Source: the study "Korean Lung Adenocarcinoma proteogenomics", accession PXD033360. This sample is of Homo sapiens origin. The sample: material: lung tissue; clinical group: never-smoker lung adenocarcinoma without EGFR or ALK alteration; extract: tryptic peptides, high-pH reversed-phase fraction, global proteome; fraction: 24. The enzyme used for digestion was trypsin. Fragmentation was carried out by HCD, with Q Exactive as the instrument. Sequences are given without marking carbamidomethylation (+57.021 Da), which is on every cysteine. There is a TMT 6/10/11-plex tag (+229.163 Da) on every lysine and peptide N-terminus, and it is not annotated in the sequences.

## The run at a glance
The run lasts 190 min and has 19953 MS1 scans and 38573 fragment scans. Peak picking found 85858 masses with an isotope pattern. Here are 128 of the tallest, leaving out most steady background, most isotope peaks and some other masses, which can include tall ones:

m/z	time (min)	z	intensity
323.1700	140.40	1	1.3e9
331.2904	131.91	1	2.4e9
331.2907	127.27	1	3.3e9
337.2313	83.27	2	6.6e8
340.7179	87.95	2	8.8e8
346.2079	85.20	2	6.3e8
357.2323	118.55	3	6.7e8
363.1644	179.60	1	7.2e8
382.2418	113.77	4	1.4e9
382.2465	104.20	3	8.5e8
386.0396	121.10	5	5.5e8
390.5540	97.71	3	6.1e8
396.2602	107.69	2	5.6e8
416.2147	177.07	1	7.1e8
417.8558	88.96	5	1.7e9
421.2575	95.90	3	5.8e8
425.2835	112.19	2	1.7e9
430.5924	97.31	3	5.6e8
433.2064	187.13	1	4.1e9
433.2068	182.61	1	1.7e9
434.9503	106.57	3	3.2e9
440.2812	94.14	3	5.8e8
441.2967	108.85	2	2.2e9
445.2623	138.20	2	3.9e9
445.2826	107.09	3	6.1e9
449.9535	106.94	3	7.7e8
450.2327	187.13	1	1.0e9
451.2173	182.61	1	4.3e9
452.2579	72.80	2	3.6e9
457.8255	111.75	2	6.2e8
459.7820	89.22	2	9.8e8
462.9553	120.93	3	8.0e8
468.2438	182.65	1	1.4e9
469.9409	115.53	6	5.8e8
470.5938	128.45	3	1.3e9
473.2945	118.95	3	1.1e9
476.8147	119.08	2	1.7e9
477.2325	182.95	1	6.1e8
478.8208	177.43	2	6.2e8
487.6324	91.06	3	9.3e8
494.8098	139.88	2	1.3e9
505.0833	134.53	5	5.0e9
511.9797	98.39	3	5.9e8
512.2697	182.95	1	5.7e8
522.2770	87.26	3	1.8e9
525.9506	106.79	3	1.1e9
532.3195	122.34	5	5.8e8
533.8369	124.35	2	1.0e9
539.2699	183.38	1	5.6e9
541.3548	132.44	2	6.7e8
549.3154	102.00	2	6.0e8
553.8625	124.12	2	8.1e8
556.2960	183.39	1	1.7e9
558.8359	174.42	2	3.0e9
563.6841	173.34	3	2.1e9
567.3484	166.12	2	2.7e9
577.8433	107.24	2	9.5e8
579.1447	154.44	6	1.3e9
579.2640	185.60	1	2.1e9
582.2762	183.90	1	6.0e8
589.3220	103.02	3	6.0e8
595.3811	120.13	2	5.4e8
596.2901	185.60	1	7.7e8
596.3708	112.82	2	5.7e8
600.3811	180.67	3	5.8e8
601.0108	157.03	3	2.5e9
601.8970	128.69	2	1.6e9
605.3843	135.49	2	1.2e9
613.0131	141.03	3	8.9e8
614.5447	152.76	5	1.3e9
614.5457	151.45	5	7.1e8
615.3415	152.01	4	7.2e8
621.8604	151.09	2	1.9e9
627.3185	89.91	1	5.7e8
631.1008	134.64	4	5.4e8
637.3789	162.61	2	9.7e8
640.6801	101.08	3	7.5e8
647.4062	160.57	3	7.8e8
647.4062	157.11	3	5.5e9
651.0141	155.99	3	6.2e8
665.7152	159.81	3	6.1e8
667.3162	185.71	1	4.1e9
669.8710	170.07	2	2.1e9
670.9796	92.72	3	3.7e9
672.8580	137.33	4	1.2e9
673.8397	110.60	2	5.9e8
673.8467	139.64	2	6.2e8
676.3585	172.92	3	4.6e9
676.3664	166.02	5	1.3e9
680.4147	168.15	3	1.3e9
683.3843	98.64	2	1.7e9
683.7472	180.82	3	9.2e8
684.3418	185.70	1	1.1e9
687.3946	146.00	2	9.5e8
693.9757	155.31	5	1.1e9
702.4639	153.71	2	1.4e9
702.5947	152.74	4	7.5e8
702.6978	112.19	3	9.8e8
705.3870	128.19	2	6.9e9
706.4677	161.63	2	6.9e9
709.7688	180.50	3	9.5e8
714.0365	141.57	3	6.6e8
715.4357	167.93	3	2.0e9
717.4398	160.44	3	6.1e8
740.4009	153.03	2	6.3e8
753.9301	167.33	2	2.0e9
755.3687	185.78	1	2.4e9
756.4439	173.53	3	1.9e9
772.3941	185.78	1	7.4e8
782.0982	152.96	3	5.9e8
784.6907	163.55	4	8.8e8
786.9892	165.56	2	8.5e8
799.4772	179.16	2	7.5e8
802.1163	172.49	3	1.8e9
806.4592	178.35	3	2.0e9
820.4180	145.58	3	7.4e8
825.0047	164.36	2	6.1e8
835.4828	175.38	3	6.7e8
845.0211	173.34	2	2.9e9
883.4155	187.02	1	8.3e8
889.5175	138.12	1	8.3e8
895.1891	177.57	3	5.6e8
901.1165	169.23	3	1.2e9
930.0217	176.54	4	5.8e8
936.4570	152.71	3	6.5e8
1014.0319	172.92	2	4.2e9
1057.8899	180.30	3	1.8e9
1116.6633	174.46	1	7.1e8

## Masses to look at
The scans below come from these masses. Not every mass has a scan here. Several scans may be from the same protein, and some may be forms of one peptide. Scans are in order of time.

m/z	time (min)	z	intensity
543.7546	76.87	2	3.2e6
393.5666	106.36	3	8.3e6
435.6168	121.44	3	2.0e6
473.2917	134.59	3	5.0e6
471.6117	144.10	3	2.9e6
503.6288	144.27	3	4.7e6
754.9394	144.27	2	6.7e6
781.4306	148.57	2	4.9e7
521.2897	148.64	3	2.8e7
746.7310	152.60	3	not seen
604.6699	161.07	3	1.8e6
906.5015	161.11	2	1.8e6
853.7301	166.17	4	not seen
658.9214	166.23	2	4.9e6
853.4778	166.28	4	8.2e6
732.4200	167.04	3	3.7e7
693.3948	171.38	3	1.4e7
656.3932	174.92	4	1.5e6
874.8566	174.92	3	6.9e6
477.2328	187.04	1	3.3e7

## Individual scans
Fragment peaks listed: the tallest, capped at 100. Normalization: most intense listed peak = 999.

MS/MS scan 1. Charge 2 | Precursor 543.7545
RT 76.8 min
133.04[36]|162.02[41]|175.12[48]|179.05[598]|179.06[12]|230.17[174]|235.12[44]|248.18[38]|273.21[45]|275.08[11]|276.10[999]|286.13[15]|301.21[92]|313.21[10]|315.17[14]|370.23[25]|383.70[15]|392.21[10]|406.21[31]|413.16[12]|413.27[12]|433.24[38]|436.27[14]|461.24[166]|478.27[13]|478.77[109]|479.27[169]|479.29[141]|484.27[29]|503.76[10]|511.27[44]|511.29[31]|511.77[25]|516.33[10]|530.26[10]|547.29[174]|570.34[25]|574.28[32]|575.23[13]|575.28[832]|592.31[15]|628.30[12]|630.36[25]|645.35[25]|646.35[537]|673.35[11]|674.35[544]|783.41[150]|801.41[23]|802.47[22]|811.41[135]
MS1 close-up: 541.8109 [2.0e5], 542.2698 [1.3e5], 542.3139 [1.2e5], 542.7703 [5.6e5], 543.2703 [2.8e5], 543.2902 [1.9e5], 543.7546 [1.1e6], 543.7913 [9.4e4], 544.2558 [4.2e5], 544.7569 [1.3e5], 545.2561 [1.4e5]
Possible identities:
- ACNVHPC, 99%
Identified fragments: 133.04 = immonium C(cam), 179.05 = y1, 230.17 = whole tag, 235.12 = int. HP, 273.21 = a1, 275.08 = int. CN, 276.10 = y2, 301.21 = b1, 406.21 = b5^2, 413.16 = y3, 433.24 = a2, 461.24 = b2, 547.29 = a3, 575.28 = b3, 646.35 = a4, 674.35 = b4, 783.41 = a5, 811.41 = b5

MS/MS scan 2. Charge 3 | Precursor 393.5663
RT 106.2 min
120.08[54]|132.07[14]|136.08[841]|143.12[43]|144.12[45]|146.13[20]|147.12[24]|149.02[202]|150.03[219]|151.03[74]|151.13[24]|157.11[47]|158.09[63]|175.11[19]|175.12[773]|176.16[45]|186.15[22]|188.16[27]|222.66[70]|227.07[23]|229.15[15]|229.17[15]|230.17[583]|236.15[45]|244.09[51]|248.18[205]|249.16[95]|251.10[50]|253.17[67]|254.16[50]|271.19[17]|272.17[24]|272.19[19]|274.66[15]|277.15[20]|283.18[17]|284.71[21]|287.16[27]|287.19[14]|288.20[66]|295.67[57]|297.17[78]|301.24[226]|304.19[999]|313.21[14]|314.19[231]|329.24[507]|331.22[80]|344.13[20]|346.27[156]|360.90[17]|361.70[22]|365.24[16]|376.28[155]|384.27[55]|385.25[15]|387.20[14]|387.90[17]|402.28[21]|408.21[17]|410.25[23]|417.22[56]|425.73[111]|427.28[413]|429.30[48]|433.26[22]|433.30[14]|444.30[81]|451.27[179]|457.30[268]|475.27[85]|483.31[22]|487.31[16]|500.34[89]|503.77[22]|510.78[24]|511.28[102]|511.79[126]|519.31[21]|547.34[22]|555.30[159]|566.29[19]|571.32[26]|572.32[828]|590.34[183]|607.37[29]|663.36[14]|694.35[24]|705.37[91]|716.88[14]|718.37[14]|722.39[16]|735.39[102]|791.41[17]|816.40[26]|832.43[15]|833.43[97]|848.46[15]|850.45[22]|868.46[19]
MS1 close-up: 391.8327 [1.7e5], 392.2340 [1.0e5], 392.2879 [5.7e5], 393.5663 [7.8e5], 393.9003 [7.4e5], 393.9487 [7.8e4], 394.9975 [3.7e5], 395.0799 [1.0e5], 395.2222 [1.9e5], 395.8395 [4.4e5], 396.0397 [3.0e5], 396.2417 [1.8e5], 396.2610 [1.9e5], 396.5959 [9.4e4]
Possible identities:
- VQDYLRR, 99%
Identified fragments: 136.08 = immonium Y, 157.11 = y1-18, 158.09 = y1-17, 175.12 = y1, 222.66 = y3^2, 230.17 = whole tag, 244.09 = int. QD, 249.16 = int. YL-28, 277.15 = int. YL, 295.67 = y4-17^2, 301.24 = a1, 304.19 = y4^2, 313.21 = y2-18, 314.19 = y2-17, 329.24 = b1, 331.22 = y2, 361.70 = y5^2, 417.22 = y6-17^2, 425.73 = y6^2, 427.28 = y3-17, 429.30 = a2, 433.26 = int. YLR, 444.30 = y3, 457.30 = b2, 555.30 = b3-17, 572.32 = b3, 590.34 = y4-17, 607.37 = y4, 705.37 = y5-17, 718.37 = b4-17, 722.39 = y5, 735.39 = b4, 832.43 = y6-18, 833.43 = y6-17, 848.46 = b5, 850.45 = y6

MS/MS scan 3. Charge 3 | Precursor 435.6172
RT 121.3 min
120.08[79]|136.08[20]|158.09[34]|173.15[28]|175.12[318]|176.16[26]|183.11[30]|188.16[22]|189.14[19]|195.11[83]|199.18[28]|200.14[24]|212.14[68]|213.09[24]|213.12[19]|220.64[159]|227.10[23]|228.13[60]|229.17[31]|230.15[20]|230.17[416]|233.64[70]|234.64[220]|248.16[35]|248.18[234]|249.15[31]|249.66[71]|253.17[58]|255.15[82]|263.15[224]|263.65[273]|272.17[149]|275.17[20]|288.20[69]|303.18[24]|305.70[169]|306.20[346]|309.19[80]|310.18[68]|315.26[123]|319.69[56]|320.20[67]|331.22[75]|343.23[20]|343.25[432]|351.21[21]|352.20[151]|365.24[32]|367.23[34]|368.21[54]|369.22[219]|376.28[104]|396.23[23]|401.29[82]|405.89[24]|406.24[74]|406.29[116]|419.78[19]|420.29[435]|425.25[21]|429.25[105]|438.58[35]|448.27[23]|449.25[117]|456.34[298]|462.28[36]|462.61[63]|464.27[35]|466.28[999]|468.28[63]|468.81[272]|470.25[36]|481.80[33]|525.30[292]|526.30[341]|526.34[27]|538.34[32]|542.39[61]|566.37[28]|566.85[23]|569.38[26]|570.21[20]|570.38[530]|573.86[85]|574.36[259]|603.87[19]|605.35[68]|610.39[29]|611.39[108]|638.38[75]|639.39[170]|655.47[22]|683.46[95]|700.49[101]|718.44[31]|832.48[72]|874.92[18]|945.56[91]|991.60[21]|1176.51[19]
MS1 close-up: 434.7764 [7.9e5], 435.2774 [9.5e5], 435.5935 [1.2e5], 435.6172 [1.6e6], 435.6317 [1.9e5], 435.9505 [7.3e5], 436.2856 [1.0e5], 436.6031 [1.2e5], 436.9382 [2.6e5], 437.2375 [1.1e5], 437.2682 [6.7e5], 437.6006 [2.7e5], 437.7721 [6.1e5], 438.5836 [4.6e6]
Possible identities:
- LLNIRPPPR, 99%
Identified fragments: 158.09 = y1-17, 175.12 = y1, 195.11 = int. PP, 200.14 = int. LN-28, 228.13 = int. LN, 230.17 = whole tag, 233.64 = y4^2, 255.15 = y2-17, 272.17 = y2, 303.18 = y5-17^2, 315.26 = a1, 343.25 = b1, 351.21 = y3-18, 352.20 = y3-17, 369.22 = y3, 420.29 = b5^2, 425.25 = y7^2, 448.27 = y4-18, 449.25 = y4-17, 456.34 = b2, 466.28 = y4, 468.81 = b6^2, 481.80 = y8^2, 542.39 = a3, 570.38 = b3, 605.35 = y5-17, 655.47 = a4, 683.46 = b4, 718.44 = y6-17, 832.48 = y7-17, 945.56 = y8-17

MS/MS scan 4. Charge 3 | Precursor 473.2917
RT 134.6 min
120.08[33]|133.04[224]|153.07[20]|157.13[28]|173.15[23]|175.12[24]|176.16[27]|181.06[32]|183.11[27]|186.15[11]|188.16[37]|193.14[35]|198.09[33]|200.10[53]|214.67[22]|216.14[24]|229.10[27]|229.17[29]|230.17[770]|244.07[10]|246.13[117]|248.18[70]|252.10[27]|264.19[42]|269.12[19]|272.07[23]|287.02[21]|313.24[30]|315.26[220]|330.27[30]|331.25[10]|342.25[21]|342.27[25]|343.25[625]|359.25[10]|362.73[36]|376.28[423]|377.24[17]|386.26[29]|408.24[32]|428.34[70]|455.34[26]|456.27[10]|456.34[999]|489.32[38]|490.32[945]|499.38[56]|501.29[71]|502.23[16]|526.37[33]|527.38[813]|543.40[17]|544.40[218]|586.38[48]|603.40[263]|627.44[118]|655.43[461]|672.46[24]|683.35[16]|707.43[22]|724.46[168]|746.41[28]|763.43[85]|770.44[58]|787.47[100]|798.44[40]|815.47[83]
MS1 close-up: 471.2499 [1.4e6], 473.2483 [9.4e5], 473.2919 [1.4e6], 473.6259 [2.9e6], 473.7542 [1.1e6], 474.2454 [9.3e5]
Possible identities:
- IIAQCLNK, 99%
Identified fragments: 133.04 = immonium C(cam), 200.10 = int. AQ, 230.17 = whole tag, 315.26 = a1, 343.25 = b1, 359.25 = y1-17, 376.28 = y1, 428.34 = a2, 456.34 = b2, 490.32 = y2, 499.38 = a3, 527.38 = b3, 586.38 = y3-17, 603.40 = y3, 627.44 = a4, 655.43 = b4, 746.41 = y4-17, 763.43 = y4, 787.47 = a5, 798.44 = b5-17, 815.47 = b5

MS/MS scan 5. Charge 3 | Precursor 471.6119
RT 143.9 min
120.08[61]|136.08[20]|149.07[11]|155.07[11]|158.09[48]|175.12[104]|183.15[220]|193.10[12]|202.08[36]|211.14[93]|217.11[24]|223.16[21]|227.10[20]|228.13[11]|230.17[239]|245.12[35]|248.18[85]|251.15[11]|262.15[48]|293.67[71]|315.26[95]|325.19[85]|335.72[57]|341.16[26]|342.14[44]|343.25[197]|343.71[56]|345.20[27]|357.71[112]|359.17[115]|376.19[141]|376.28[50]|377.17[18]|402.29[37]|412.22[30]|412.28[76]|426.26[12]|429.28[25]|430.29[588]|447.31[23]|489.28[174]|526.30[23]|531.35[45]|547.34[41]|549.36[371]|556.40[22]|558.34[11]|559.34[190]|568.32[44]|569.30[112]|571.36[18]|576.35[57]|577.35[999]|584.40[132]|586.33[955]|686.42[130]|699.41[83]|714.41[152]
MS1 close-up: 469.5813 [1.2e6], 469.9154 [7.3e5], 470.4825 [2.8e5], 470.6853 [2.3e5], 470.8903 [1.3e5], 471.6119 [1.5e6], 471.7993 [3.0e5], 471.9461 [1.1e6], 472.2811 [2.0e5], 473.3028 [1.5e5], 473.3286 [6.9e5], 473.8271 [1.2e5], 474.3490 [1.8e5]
Possible identities:
- ISFHLPINSR, 99%
Identified fragments: 120.08 = immonium F, 158.09 = y1-17, 175.12 = y1, 183.15 = int. LP-28, 202.08 = int. NS, 211.14 = int. LP, 223.16 = int. HL-28, 228.13 = int. IN, 230.17 = whole tag, 245.12 = y2-17, 251.15 = int. HL, 262.15 = y2, 293.67 = y5^2, 315.26 = a1, 325.19 = int. PIN, 343.25 = b1, 357.71 = b4^2, 359.17 = y3-17, 376.19 = y3, 402.29 = a2, 412.22 = int. PINS, 412.28 = b2-18, 430.29 = b2, 489.28 = y4, 549.36 = a3, 559.34 = b3-18, 568.32 = y5-18, 569.30 = y5-17, 577.35 = b3, 586.33 = y5, 686.42 = a4, 699.41 = y6, 714.41 = b4

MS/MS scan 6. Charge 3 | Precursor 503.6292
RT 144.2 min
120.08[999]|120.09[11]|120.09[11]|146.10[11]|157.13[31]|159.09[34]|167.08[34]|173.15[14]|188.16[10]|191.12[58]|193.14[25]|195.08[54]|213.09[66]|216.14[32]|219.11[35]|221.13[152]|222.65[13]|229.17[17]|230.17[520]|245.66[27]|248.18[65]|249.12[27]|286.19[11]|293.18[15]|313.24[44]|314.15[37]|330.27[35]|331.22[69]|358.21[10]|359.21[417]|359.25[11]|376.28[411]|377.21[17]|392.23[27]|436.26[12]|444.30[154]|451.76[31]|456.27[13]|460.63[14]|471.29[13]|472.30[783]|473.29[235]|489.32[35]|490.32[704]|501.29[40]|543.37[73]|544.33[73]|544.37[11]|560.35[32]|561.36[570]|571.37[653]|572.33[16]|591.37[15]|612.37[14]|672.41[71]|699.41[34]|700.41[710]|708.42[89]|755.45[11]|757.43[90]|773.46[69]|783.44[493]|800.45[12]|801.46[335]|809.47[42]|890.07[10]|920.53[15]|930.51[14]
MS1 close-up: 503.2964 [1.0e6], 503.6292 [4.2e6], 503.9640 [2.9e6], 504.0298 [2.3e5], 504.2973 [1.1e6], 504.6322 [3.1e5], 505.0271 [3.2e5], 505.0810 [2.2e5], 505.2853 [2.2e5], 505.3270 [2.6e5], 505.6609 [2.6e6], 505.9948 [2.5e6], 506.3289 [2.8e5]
Possible identities:
- EIVETFANK, 99%
Identified fragments: 120.08 = immonium F, 191.12 = int. FA-28, 219.11 = int. FA, 221.13 = int. TF-28, 230.17 = whole tag, 245.66 = y2^2, 249.12 = int. TF, 331.22 = a1, 359.21 = b1, 359.25 = y1-17, 376.28 = y1, 444.30 = a2, 472.30 = b2, 473.29 = y2-17, 490.32 = y2, 543.37 = a3, 544.33 = y3-17, 561.36 = y3, 571.37 = b3, 672.41 = a4, 700.41 = b4, 708.42 = y4, 773.46 = a5, 783.44 = b5-18, 801.46 = b5, 809.47 = y5, 930.51 = b6-18

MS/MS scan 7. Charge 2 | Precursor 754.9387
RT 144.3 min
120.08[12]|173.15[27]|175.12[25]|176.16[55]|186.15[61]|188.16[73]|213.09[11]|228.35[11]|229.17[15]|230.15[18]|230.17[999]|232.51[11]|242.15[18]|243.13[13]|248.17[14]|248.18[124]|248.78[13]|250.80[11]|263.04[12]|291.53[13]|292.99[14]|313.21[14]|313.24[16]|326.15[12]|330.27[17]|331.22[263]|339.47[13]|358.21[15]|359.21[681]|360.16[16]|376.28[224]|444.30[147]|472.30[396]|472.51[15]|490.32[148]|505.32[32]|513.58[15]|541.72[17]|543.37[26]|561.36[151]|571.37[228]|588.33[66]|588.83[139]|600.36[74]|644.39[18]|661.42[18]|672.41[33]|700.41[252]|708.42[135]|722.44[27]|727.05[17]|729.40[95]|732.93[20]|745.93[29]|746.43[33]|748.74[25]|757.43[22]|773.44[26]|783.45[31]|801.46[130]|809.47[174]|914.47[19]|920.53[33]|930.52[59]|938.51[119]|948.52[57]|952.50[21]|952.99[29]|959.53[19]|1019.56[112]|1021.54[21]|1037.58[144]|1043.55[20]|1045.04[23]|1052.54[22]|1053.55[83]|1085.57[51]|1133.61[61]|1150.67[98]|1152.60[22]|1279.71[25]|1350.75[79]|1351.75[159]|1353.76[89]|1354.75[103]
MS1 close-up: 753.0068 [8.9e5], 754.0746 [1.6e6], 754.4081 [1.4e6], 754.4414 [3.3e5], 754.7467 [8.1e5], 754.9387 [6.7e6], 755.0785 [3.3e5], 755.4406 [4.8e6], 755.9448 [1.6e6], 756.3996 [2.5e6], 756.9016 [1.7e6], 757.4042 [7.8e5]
The same neutral mass as scan 6, in a different charge state and at about the same time. The peaks in common include that scan's b3, b4, b5, y1, y2, y3, y4 and y5.
Possible identities:
- EIVETFANK, 99%
Identified fragments: 120.08 = immonium F, 230.17 = whole tag, 331.22 = a1, 359.21 = b1, 376.28 = y1, 444.30 = a2, 472.30 = b2, 490.32 = y2, 543.37 = a3, 561.36 = y3, 571.37 = b3, 672.41 = a4, 700.41 = b4, 708.42 = y4, 745.93 = p-18^2, 746.43 = p-17^2, 783.45 = b5-18, 801.46 = b5, 809.47 = y5, 920.53 = a6, 930.52 = b6-18, 938.51 = y6, 948.52 = b6, 1019.56 = b7, 1037.58 = y7, 1133.61 = b8, 1150.67 = y8

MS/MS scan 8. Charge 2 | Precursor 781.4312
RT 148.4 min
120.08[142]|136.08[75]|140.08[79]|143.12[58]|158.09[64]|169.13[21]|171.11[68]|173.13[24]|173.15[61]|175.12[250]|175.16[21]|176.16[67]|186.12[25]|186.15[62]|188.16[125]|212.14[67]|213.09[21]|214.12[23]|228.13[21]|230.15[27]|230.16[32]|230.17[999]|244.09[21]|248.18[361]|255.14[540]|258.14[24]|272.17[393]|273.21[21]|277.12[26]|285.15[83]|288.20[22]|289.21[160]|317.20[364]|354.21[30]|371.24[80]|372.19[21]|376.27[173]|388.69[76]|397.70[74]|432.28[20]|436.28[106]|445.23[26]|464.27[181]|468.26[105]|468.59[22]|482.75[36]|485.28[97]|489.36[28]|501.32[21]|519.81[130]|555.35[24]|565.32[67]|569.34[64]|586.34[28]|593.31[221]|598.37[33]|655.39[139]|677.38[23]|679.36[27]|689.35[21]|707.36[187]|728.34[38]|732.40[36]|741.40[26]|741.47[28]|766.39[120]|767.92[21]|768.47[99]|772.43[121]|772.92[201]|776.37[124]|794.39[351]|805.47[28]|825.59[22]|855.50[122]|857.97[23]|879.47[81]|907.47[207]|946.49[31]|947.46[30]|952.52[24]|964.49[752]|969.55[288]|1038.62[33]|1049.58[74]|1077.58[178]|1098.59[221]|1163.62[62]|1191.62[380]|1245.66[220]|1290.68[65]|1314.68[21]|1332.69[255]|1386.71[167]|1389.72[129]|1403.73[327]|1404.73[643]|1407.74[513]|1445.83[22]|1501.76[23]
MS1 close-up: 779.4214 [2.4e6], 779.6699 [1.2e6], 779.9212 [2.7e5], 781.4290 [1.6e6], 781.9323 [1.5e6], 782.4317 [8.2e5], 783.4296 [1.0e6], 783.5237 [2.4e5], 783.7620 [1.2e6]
Possible identities:
- SFENSLGINVPR, 99%
Identified fragments: 120.08 = immonium F, 143.12 = int. LG-28, 158.09 = y1-17, 171.11 = int. LG, 175.12 = y1, 186.12 = int. NV-28, 214.12 = int. NV, 228.13 = int. IN, 230.17 = whole tag, 244.09 = int. EN, 255.14 = y2-17, 258.14 = int. SLG, 272.17 = y2, 277.12 = int. FE, 285.15 = int. GIN, 289.21 = a1, 317.20 = b1, 354.21 = y3-17, 371.24 = y3, 372.19 = int. NSLG, 436.28 = a2, 464.27 = b2, 468.26 = y4-17, 485.28 = y4, 565.32 = a3, 593.31 = b3, 598.37 = y5, 655.39 = y6, 679.36 = a4, 707.36 = b4, 768.47 = y7, 772.43 = p-18^2, 772.92 = p-17^2, 776.37 = b5-18, 794.39 = b5, 855.50 = y8, 879.47 = a6, 907.47 = b6, 946.49 = b7-18, 947.46 = b7-17, 952.52 = y9-17, 964.49 = b7, 969.55 = y9, 1049.58 = a8, 1077.58 = b8, 1098.59 = y10, 1163.62 = a9, 1191.62 = b9, 1245.66 = y11, 1290.68 = b10

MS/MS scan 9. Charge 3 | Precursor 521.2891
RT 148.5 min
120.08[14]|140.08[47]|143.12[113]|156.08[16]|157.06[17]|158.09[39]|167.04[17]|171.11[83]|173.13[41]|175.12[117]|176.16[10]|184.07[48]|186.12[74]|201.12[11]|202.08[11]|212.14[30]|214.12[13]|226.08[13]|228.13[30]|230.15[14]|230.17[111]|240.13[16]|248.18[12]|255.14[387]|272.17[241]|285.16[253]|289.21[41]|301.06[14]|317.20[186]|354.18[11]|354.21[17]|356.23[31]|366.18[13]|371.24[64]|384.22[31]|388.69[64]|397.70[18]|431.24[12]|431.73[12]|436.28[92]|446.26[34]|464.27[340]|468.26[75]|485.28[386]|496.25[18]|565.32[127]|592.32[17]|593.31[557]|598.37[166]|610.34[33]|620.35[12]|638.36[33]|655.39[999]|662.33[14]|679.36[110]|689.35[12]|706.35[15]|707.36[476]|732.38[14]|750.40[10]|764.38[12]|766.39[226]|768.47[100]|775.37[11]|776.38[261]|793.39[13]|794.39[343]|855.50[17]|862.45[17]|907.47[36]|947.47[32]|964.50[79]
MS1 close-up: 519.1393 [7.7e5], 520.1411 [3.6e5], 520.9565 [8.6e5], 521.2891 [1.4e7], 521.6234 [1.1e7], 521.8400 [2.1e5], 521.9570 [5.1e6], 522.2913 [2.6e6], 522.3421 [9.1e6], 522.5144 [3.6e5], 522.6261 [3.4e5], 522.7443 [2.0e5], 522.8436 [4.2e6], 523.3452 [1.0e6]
The same neutral mass as scan 8, in a different charge state and at about the same time. Recurring here: that scan's y1, y2, y3, y4, y5, y6, y7 and y8.
Possible identities:
- SFENSLGINVPR, 99%
Identified fragments: 120.08 = immonium F, 143.12 = int. LG-28, 158.09 = y1-17, 171.11 = int. LG, 173.13 = int. SL-28, 175.12 = y1, 184.07 = int. NS-18, 186.12 = y3^2, 201.12 = int. SL, 202.08 = int. NS, 214.12 = int. NV, 228.13 = int. IN, 230.17 = whole tag, 255.14 = y2-17, 272.17 = y2, 285.16 = int. GIN, 289.21 = a1, 317.20 = b1, 354.21 = y3-17, 371.24 = y3, 384.22 = int. GINV, 436.28 = a2, 446.26 = b2-18, 464.27 = b2, 468.26 = y4-17, 485.28 = y4, 565.32 = a3, 593.31 = b3, 598.37 = y5, 638.36 = y6-17, 655.39 = y6, 679.36 = a4, 689.35 = b4-18, 707.36 = b4, 766.39 = a5, 768.47 = y7, 776.38 = b5-18, 794.39 = b5, 855.50 = y8, 907.47 = b6, 947.47 = b7-17, 964.50 = b7

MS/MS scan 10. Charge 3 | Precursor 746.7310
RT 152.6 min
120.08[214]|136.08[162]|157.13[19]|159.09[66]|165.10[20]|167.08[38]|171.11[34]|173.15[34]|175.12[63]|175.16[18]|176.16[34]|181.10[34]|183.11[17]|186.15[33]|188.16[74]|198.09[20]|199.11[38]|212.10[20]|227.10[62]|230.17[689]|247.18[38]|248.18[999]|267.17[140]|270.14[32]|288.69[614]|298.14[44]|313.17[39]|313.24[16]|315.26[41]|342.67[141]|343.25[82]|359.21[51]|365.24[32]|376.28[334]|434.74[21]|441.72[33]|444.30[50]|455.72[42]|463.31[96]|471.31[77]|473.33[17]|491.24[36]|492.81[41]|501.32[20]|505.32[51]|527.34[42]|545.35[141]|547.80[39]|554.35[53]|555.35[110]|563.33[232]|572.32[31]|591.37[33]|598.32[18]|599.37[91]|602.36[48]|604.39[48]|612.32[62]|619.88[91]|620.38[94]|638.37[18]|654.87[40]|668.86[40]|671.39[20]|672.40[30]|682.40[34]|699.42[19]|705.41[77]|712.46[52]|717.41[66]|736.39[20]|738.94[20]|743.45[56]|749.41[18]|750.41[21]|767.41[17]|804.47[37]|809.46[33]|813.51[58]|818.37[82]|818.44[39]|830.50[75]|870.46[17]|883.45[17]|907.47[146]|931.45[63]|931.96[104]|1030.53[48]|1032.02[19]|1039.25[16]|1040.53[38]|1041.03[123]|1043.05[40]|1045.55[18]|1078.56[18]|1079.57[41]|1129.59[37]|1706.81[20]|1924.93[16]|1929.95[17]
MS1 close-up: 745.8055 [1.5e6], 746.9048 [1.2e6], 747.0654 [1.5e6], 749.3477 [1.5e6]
Possible identities:
- EENSEIVVWREFDK, 85%
- none of these, 15%
Identified fragments: 120.08 = immonium F, 159.09 = immonium W, 230.17 = whole tag, 359.21 = b1, 376.28 = y1, 638.37 = y3, 736.39 = b10^2, 749.41 = y4-18, 767.41 = y4, 818.37 = b5, 931.45 = b6, 931.96 = b13^2, 1030.53 = b7, 1129.59 = b8

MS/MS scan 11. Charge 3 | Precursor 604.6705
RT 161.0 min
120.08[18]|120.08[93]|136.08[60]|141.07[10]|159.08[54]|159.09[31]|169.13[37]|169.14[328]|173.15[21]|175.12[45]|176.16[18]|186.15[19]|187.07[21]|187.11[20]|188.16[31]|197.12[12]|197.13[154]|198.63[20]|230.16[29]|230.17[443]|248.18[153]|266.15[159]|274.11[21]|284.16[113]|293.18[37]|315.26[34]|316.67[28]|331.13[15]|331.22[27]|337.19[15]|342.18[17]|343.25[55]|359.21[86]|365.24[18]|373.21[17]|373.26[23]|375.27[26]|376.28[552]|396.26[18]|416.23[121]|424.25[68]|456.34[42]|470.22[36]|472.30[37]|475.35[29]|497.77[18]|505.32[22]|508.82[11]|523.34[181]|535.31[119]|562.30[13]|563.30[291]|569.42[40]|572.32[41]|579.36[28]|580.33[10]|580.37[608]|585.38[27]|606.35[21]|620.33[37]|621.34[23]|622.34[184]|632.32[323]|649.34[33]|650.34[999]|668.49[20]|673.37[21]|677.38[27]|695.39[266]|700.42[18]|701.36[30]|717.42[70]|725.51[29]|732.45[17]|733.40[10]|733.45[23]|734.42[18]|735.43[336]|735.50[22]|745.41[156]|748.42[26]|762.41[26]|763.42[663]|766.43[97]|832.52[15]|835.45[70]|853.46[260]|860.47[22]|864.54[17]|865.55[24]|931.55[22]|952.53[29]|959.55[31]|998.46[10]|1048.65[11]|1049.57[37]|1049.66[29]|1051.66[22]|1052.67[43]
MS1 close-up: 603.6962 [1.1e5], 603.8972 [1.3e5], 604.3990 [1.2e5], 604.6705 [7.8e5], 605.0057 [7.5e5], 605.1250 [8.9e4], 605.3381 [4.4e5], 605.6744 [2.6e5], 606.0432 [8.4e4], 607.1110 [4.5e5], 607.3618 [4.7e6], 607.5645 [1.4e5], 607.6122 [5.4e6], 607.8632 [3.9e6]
Possible identities:
- EGFSIPVSADGFK, 99%
Identified fragments: 120.08 = immonium F, 141.07 = int. SA-18, 159.08 = int. SA, 169.14 = int. PV-28, 187.07 = int. AD, 187.11 = int. VS, 197.13 = int. PV, 230.17 = whole tag, 266.15 = int. PVS-18, 274.11 = int. SAD, 284.16 = int. PVS, 331.13 = int. SADG, 331.22 = a1, 359.21 = b1, 376.28 = y1, 416.23 = b2, 470.22 = int. PVSAD, 523.34 = y2, 535.31 = a3, 563.30 = b3, 580.37 = y3, 622.34 = a4, 632.32 = b4-18, 650.34 = b4, 677.38 = y4-18, 695.39 = y4, 735.43 = a5, 745.41 = b5-18, 748.42 = y5-18, 763.42 = b5, 766.43 = y5, 835.45 = y6-18, 853.46 = y6, 860.47 = b6, 931.55 = a7, 952.53 = y7, 959.55 = b7

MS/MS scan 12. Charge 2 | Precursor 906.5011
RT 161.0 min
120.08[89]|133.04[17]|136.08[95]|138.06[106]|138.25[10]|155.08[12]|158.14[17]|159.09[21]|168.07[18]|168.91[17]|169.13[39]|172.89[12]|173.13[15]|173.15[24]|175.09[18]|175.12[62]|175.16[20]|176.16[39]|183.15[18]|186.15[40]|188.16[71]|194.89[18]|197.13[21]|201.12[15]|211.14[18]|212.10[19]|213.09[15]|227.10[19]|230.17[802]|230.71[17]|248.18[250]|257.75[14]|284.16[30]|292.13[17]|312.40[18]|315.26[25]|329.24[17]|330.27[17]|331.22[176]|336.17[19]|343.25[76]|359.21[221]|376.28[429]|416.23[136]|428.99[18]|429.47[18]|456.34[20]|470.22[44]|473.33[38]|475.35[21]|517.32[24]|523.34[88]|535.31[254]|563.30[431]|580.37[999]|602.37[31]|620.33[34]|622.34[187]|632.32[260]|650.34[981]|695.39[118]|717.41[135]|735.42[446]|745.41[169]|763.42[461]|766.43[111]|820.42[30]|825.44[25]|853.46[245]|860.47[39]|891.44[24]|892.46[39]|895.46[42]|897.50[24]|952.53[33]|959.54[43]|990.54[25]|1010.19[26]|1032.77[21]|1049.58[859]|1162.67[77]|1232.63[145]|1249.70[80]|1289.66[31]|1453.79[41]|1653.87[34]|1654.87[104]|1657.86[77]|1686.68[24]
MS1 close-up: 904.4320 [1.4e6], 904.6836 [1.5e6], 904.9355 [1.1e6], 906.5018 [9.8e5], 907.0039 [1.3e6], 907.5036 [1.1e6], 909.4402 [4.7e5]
The same neutral mass as scan 11, at another charge and at about the same time. The peaks in common include scan 11's b7, y1, y2, y3, y4, y5, y6 and y7.
Possible identities:
- EGFSIPVSADGFK, 99%
Identified fragments: 120.08 = immonium F, 169.13 = int. PV-28, 173.13 = int. SI-28, 183.15 = int. IP-28, 197.13 = int. PV, 201.12 = int. SI, 211.14 = int. IP, 230.17 = whole tag, 284.16 = int. PVS, 292.13 = int. GFS, 331.22 = a1, 359.21 = b1, 376.28 = y1, 416.23 = b2, 470.22 = int. PVSAD, 523.34 = y2, 535.31 = a3, 563.30 = b3, 580.37 = y3, 622.34 = a4, 632.32 = b4-18, 650.34 = b4, 695.39 = y4, 735.42 = a5, 745.41 = b5-18, 763.42 = b5, 766.43 = y5, 853.46 = y6, 860.47 = b6, 897.50 = p-18^2, 952.53 = y7, 959.54 = b7, 1049.58 = y8, 1162.67 = y9, 1232.63 = b10, 1249.70 = y10, 1289.66 = b11, 1453.79 = y12

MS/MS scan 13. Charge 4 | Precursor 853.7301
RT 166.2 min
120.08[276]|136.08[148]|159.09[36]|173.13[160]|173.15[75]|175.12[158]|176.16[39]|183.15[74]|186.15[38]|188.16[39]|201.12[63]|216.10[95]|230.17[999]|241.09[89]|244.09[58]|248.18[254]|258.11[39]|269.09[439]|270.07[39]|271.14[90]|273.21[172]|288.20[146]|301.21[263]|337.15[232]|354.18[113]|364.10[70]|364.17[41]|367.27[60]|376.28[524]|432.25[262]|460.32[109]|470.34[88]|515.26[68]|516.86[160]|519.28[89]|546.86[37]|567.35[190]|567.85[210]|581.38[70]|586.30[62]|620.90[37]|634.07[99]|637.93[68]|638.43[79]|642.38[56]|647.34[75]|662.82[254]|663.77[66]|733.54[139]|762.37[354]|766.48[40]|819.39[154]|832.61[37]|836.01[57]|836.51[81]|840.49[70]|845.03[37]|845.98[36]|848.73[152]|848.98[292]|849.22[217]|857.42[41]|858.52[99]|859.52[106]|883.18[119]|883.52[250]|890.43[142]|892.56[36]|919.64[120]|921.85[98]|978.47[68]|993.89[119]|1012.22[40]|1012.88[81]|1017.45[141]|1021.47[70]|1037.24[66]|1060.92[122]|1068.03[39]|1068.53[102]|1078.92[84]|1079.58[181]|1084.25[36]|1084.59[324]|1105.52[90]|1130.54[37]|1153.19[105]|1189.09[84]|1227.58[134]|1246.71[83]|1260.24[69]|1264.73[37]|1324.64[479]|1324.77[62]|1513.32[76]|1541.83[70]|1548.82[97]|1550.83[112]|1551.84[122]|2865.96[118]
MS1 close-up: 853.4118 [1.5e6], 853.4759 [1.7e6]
Possible identities:
- AMSQDGASQFQEVIRQELELSVKK with an M+3 precursor, 99%
Identified fragments: 120.08 = immonium F, 216.10 = int. GAS, 230.17 = whole tag, 244.09 = int. DGA, 273.21 = a1, 301.21 = b1, 367.27 = y2^2, 376.28 = y1, 432.25 = b2, 460.32 = y4^2, 516.86 = y5^2, 519.28 = b3, 581.38 = y6^2, 634.07 = y12^3, 637.93 = y7^2, 638.43 = y7^2 isotope, 647.34 = b4, 733.54 = y2, 762.37 = b5, 766.48 = y9^2, 819.39 = b6, 832.61 = y3, 836.01 = y10-17^2, 836.51 = y10-17^2 isotope, 840.49 = y17^3, 848.73 = p-17^4, 848.98 = p-17^4 isotope, 849.22 = p-17^4 2nd isotope, 883.18 = y19^3, 883.52 = y19^3 isotope, 890.43 = b7, 892.56 = y11-17^2, 919.64 = y4, 1068.03 = b17^2, 1068.53 = b17^2 isotope, 1105.52 = b9, 1189.09 = b19^2, 1260.24 = y17^2

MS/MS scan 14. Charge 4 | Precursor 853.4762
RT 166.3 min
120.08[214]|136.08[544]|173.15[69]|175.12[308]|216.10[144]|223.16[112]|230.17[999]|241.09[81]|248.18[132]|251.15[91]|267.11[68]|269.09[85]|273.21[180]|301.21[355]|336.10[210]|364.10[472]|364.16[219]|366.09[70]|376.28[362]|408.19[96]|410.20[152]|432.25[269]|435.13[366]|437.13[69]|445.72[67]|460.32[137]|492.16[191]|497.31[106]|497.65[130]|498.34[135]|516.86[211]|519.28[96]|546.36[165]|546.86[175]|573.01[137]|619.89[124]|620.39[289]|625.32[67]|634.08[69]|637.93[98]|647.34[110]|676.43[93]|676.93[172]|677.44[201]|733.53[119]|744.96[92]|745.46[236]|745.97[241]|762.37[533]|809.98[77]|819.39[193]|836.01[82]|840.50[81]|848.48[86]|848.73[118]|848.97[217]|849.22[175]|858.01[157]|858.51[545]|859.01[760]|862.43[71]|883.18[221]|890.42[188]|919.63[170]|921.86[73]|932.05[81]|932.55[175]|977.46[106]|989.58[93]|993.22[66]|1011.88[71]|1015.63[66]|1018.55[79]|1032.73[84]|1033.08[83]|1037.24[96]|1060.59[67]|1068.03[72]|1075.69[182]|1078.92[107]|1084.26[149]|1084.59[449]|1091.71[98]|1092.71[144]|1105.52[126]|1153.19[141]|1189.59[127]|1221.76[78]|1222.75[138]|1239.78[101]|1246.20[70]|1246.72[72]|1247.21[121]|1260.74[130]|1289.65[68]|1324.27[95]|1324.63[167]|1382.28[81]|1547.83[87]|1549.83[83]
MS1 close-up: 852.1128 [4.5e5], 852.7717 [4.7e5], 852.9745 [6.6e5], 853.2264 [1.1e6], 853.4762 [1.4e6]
Possible identities:
- AMSQDGASQFQEVIRQELELSVKK with an M+2 precursor, 95%
Identified fragments: 120.08 = immonium F, 216.10 = int. GAS, 230.17 = whole tag, 273.21 = a1, 301.21 = b1, 376.28 = y1, 432.25 = b2, 460.32 = y4^2, 516.86 = y5^2, 519.28 = b3, 634.08 = y12^3, 637.93 = y7^2, 647.34 = b4, 733.53 = y2, 762.37 = b5, 819.39 = b6, 836.01 = y10-17^2, 840.50 = y17^3, 848.48 = p-18^4, 848.73 = p-17^4, 848.97 = p-17^4 isotope, 849.22 = p-17^4 2nd isotope, 862.43 = a7, 883.18 = y19^3, 890.42 = b7, 919.63 = y4, 977.46 = b8, 993.22 = y22^3, 1011.88 = b23^3, 1032.73 = y5, 1068.03 = b17^2, 1105.52 = b9, 1324.27 = y19^2

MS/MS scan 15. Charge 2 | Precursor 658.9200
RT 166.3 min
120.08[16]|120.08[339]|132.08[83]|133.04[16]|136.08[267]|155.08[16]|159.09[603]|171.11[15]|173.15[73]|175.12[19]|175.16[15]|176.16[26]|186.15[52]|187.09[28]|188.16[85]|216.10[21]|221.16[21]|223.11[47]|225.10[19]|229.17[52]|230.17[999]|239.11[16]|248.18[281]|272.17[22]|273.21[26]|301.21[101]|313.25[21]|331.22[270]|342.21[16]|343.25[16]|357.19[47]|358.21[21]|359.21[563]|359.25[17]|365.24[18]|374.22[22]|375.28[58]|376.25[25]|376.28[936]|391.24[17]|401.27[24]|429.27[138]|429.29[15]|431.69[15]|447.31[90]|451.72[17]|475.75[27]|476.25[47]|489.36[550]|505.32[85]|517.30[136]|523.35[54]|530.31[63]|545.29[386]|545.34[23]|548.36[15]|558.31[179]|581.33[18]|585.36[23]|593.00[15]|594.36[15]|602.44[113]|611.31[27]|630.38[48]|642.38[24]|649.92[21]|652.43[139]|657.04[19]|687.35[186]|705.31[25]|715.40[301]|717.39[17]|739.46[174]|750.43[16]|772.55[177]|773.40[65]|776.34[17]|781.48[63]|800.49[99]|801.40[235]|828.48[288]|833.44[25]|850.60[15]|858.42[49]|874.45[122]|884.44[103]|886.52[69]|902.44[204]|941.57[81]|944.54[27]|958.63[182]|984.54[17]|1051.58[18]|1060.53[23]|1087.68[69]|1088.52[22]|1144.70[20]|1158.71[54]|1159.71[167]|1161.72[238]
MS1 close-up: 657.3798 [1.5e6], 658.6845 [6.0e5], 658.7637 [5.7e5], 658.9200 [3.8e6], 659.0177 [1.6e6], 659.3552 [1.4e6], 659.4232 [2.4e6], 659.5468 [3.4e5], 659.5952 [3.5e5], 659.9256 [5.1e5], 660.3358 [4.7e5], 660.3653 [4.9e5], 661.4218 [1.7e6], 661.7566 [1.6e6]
Possible identities:
- EWLGLIK, 70%
- EWIGILK, 15%
- none of these, 15%
Identified fragments for the first candidate: 159.09 = immonium W, 171.11 = int. LG, 230.17 = whole tag, 331.22 = a1, 357.19 = int. WLG, 359.21 = b1, 359.25 = y1-17, 376.28 = y1, 489.36 = y2, 517.30 = a2, 545.29 = b2, 602.44 = y3, 630.38 = a3, 649.92 = p-18^2, 715.40 = b4, 772.55 = y5, 800.49 = a5, 828.48 = b5, 941.57 = b6, 958.63 = y6
Another precursor seems to contribute: AQEENTWFSYLK, charge 3, m/z 658.68; its peaks: 429.27 = b2, 558.31 = b3, 652.43 = y3, 687.35 = b4, 739.46 = y4, 801.40 = b5, 886.52 = y5, 902.44 = b6, 1088.52 = b7

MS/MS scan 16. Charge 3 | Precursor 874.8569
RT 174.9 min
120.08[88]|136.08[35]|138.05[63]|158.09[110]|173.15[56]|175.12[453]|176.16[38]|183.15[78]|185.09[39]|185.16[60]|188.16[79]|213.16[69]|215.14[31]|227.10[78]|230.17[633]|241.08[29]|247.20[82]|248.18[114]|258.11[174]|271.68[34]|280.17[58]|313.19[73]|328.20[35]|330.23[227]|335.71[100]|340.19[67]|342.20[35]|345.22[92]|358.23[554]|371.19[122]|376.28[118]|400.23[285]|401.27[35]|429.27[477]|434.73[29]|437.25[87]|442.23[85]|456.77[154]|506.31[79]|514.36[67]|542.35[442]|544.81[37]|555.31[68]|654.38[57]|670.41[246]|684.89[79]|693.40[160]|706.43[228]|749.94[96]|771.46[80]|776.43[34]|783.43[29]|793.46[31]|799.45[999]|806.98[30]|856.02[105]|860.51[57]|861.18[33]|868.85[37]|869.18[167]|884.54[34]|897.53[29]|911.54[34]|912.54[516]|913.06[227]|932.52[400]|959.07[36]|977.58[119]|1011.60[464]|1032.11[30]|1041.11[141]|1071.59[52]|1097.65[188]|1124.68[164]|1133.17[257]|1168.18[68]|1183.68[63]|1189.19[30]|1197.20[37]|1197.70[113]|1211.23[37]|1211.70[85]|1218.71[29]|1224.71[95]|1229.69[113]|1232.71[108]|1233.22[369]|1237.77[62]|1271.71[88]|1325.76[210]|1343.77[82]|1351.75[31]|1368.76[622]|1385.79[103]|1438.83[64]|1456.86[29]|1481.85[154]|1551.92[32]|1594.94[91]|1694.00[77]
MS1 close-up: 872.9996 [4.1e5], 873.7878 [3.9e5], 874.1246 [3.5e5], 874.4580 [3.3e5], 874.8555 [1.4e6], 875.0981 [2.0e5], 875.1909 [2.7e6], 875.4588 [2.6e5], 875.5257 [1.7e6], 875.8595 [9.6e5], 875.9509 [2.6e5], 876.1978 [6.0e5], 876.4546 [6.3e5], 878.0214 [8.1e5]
Possible identities:
- QALQEIVILPSLRPELFTGLR, 99%
Identified fragments: 120.08 = immonium F, 158.09 = y1-17, 175.12 = y1, 185.09 = int. PS, 185.16 = int. IV-28, 213.16 = int. IV, 227.10 = int. PE, 230.17 = whole tag, 258.11 = int. QE, 313.19 = int. ALQ, 328.20 = y3-17, 330.23 = a1, 340.19 = int. PEL, 342.20 = int. EIV, 345.22 = y3, 358.23 = b1, 371.19 = int. LQE, 401.27 = a2, 429.27 = b2, 442.23 = int. ALQE, 514.36 = a3, 542.35 = b3, 544.81 = y9^2, 670.41 = b4, 684.89 = y12-17^2, 693.40 = y12^2, 706.43 = y6, 749.94 = y13^2, 771.46 = a5, 799.45 = b5, 856.02 = y15^2, 868.85 = p-18^3, 869.18 = p-17^3, 884.54 = a6, 912.54 = b6, 932.52 = y8, 959.07 = b15^2, 1011.60 = b7, 1032.11 = y18-18^2, 1041.11 = y18^2, 1071.59 = y9-17, 1097.65 = y19^2, 1124.68 = b8, 1133.17 = y20^2, 1168.18 = b19^2, 1237.77 = b9, 1271.71 = y11-17, 1368.76 = y12-17, 1385.79 = y12, 1481.85 = y13-17, 1594.94 = y14-17, 1694.00 = y15-17

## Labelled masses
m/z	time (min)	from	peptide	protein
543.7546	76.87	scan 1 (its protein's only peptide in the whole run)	ACNVHPC	SPON1 (rests on one peptide)
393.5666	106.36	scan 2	VQDYLRR	UGP2
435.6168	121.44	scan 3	LLNIRPPPR	NDUFS2
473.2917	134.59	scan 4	IIAQCLNK	NDUFS2
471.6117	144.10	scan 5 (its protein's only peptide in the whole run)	ISFHLPINSR	TMED10 (rests on one peptide)
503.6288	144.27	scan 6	EIVETFANK	RANBP2
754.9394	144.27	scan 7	EIVETFANK	RANBP2
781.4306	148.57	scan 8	SFENSLGINVPR	UGP2
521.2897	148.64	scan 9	SFENSLGINVPR	UGP2
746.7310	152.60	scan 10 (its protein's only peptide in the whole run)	EENSEIVVWREFDK	QSOX2 (rests on one peptide)
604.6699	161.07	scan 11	EGFSIPVSADGFK	RANBP2 (or a close relative)
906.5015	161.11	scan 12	EGFSIPVSADGFK	RANBP2 (or a close relative)
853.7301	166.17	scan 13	AMSQDGASQFQEVIRQELELSVKK with an M+3 precursor	UGP2
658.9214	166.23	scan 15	EWLGLIK (I or L uncertain)	SULF1
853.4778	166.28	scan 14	AMSQDGASQFQEVIRQELELSVKK with an M+2 precursor	UGP2
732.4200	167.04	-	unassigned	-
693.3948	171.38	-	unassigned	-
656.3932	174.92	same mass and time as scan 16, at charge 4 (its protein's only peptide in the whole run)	QALQEIVILPSLRPELFTGLR	SPAST (rests on one peptide)
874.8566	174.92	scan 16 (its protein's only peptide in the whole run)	QALQEIVILPSLRPELFTGLR	SPAST (rests on one peptide)
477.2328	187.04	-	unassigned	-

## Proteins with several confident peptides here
- Scans 2, 8, 9, 13 and 14: 3 peptides of UTP--glucose-1-phosphate uridylyltransferase (UGP2, Q16851). These scans cover residues 11-34, 378-389 and 439-445 of its 508 residues.
- Scans 3 and 4: 2 peptides of NADH dehydrogenase [ubiquinone] iron-sulfur protein 2, mitochondrial (NDUFS2, O75306). These scans cover residues 158-166 and 343-350 of its 463 residues.
- Scans 6, 7, 11 and 12: 2 peptides of E3 SUMO-protein ligase RanBP2 (RANBP2, P49792). These scans cover residues 371-379 and 1887-1899 of its 3224 residues. 1 of the peptides could also come from a close relative.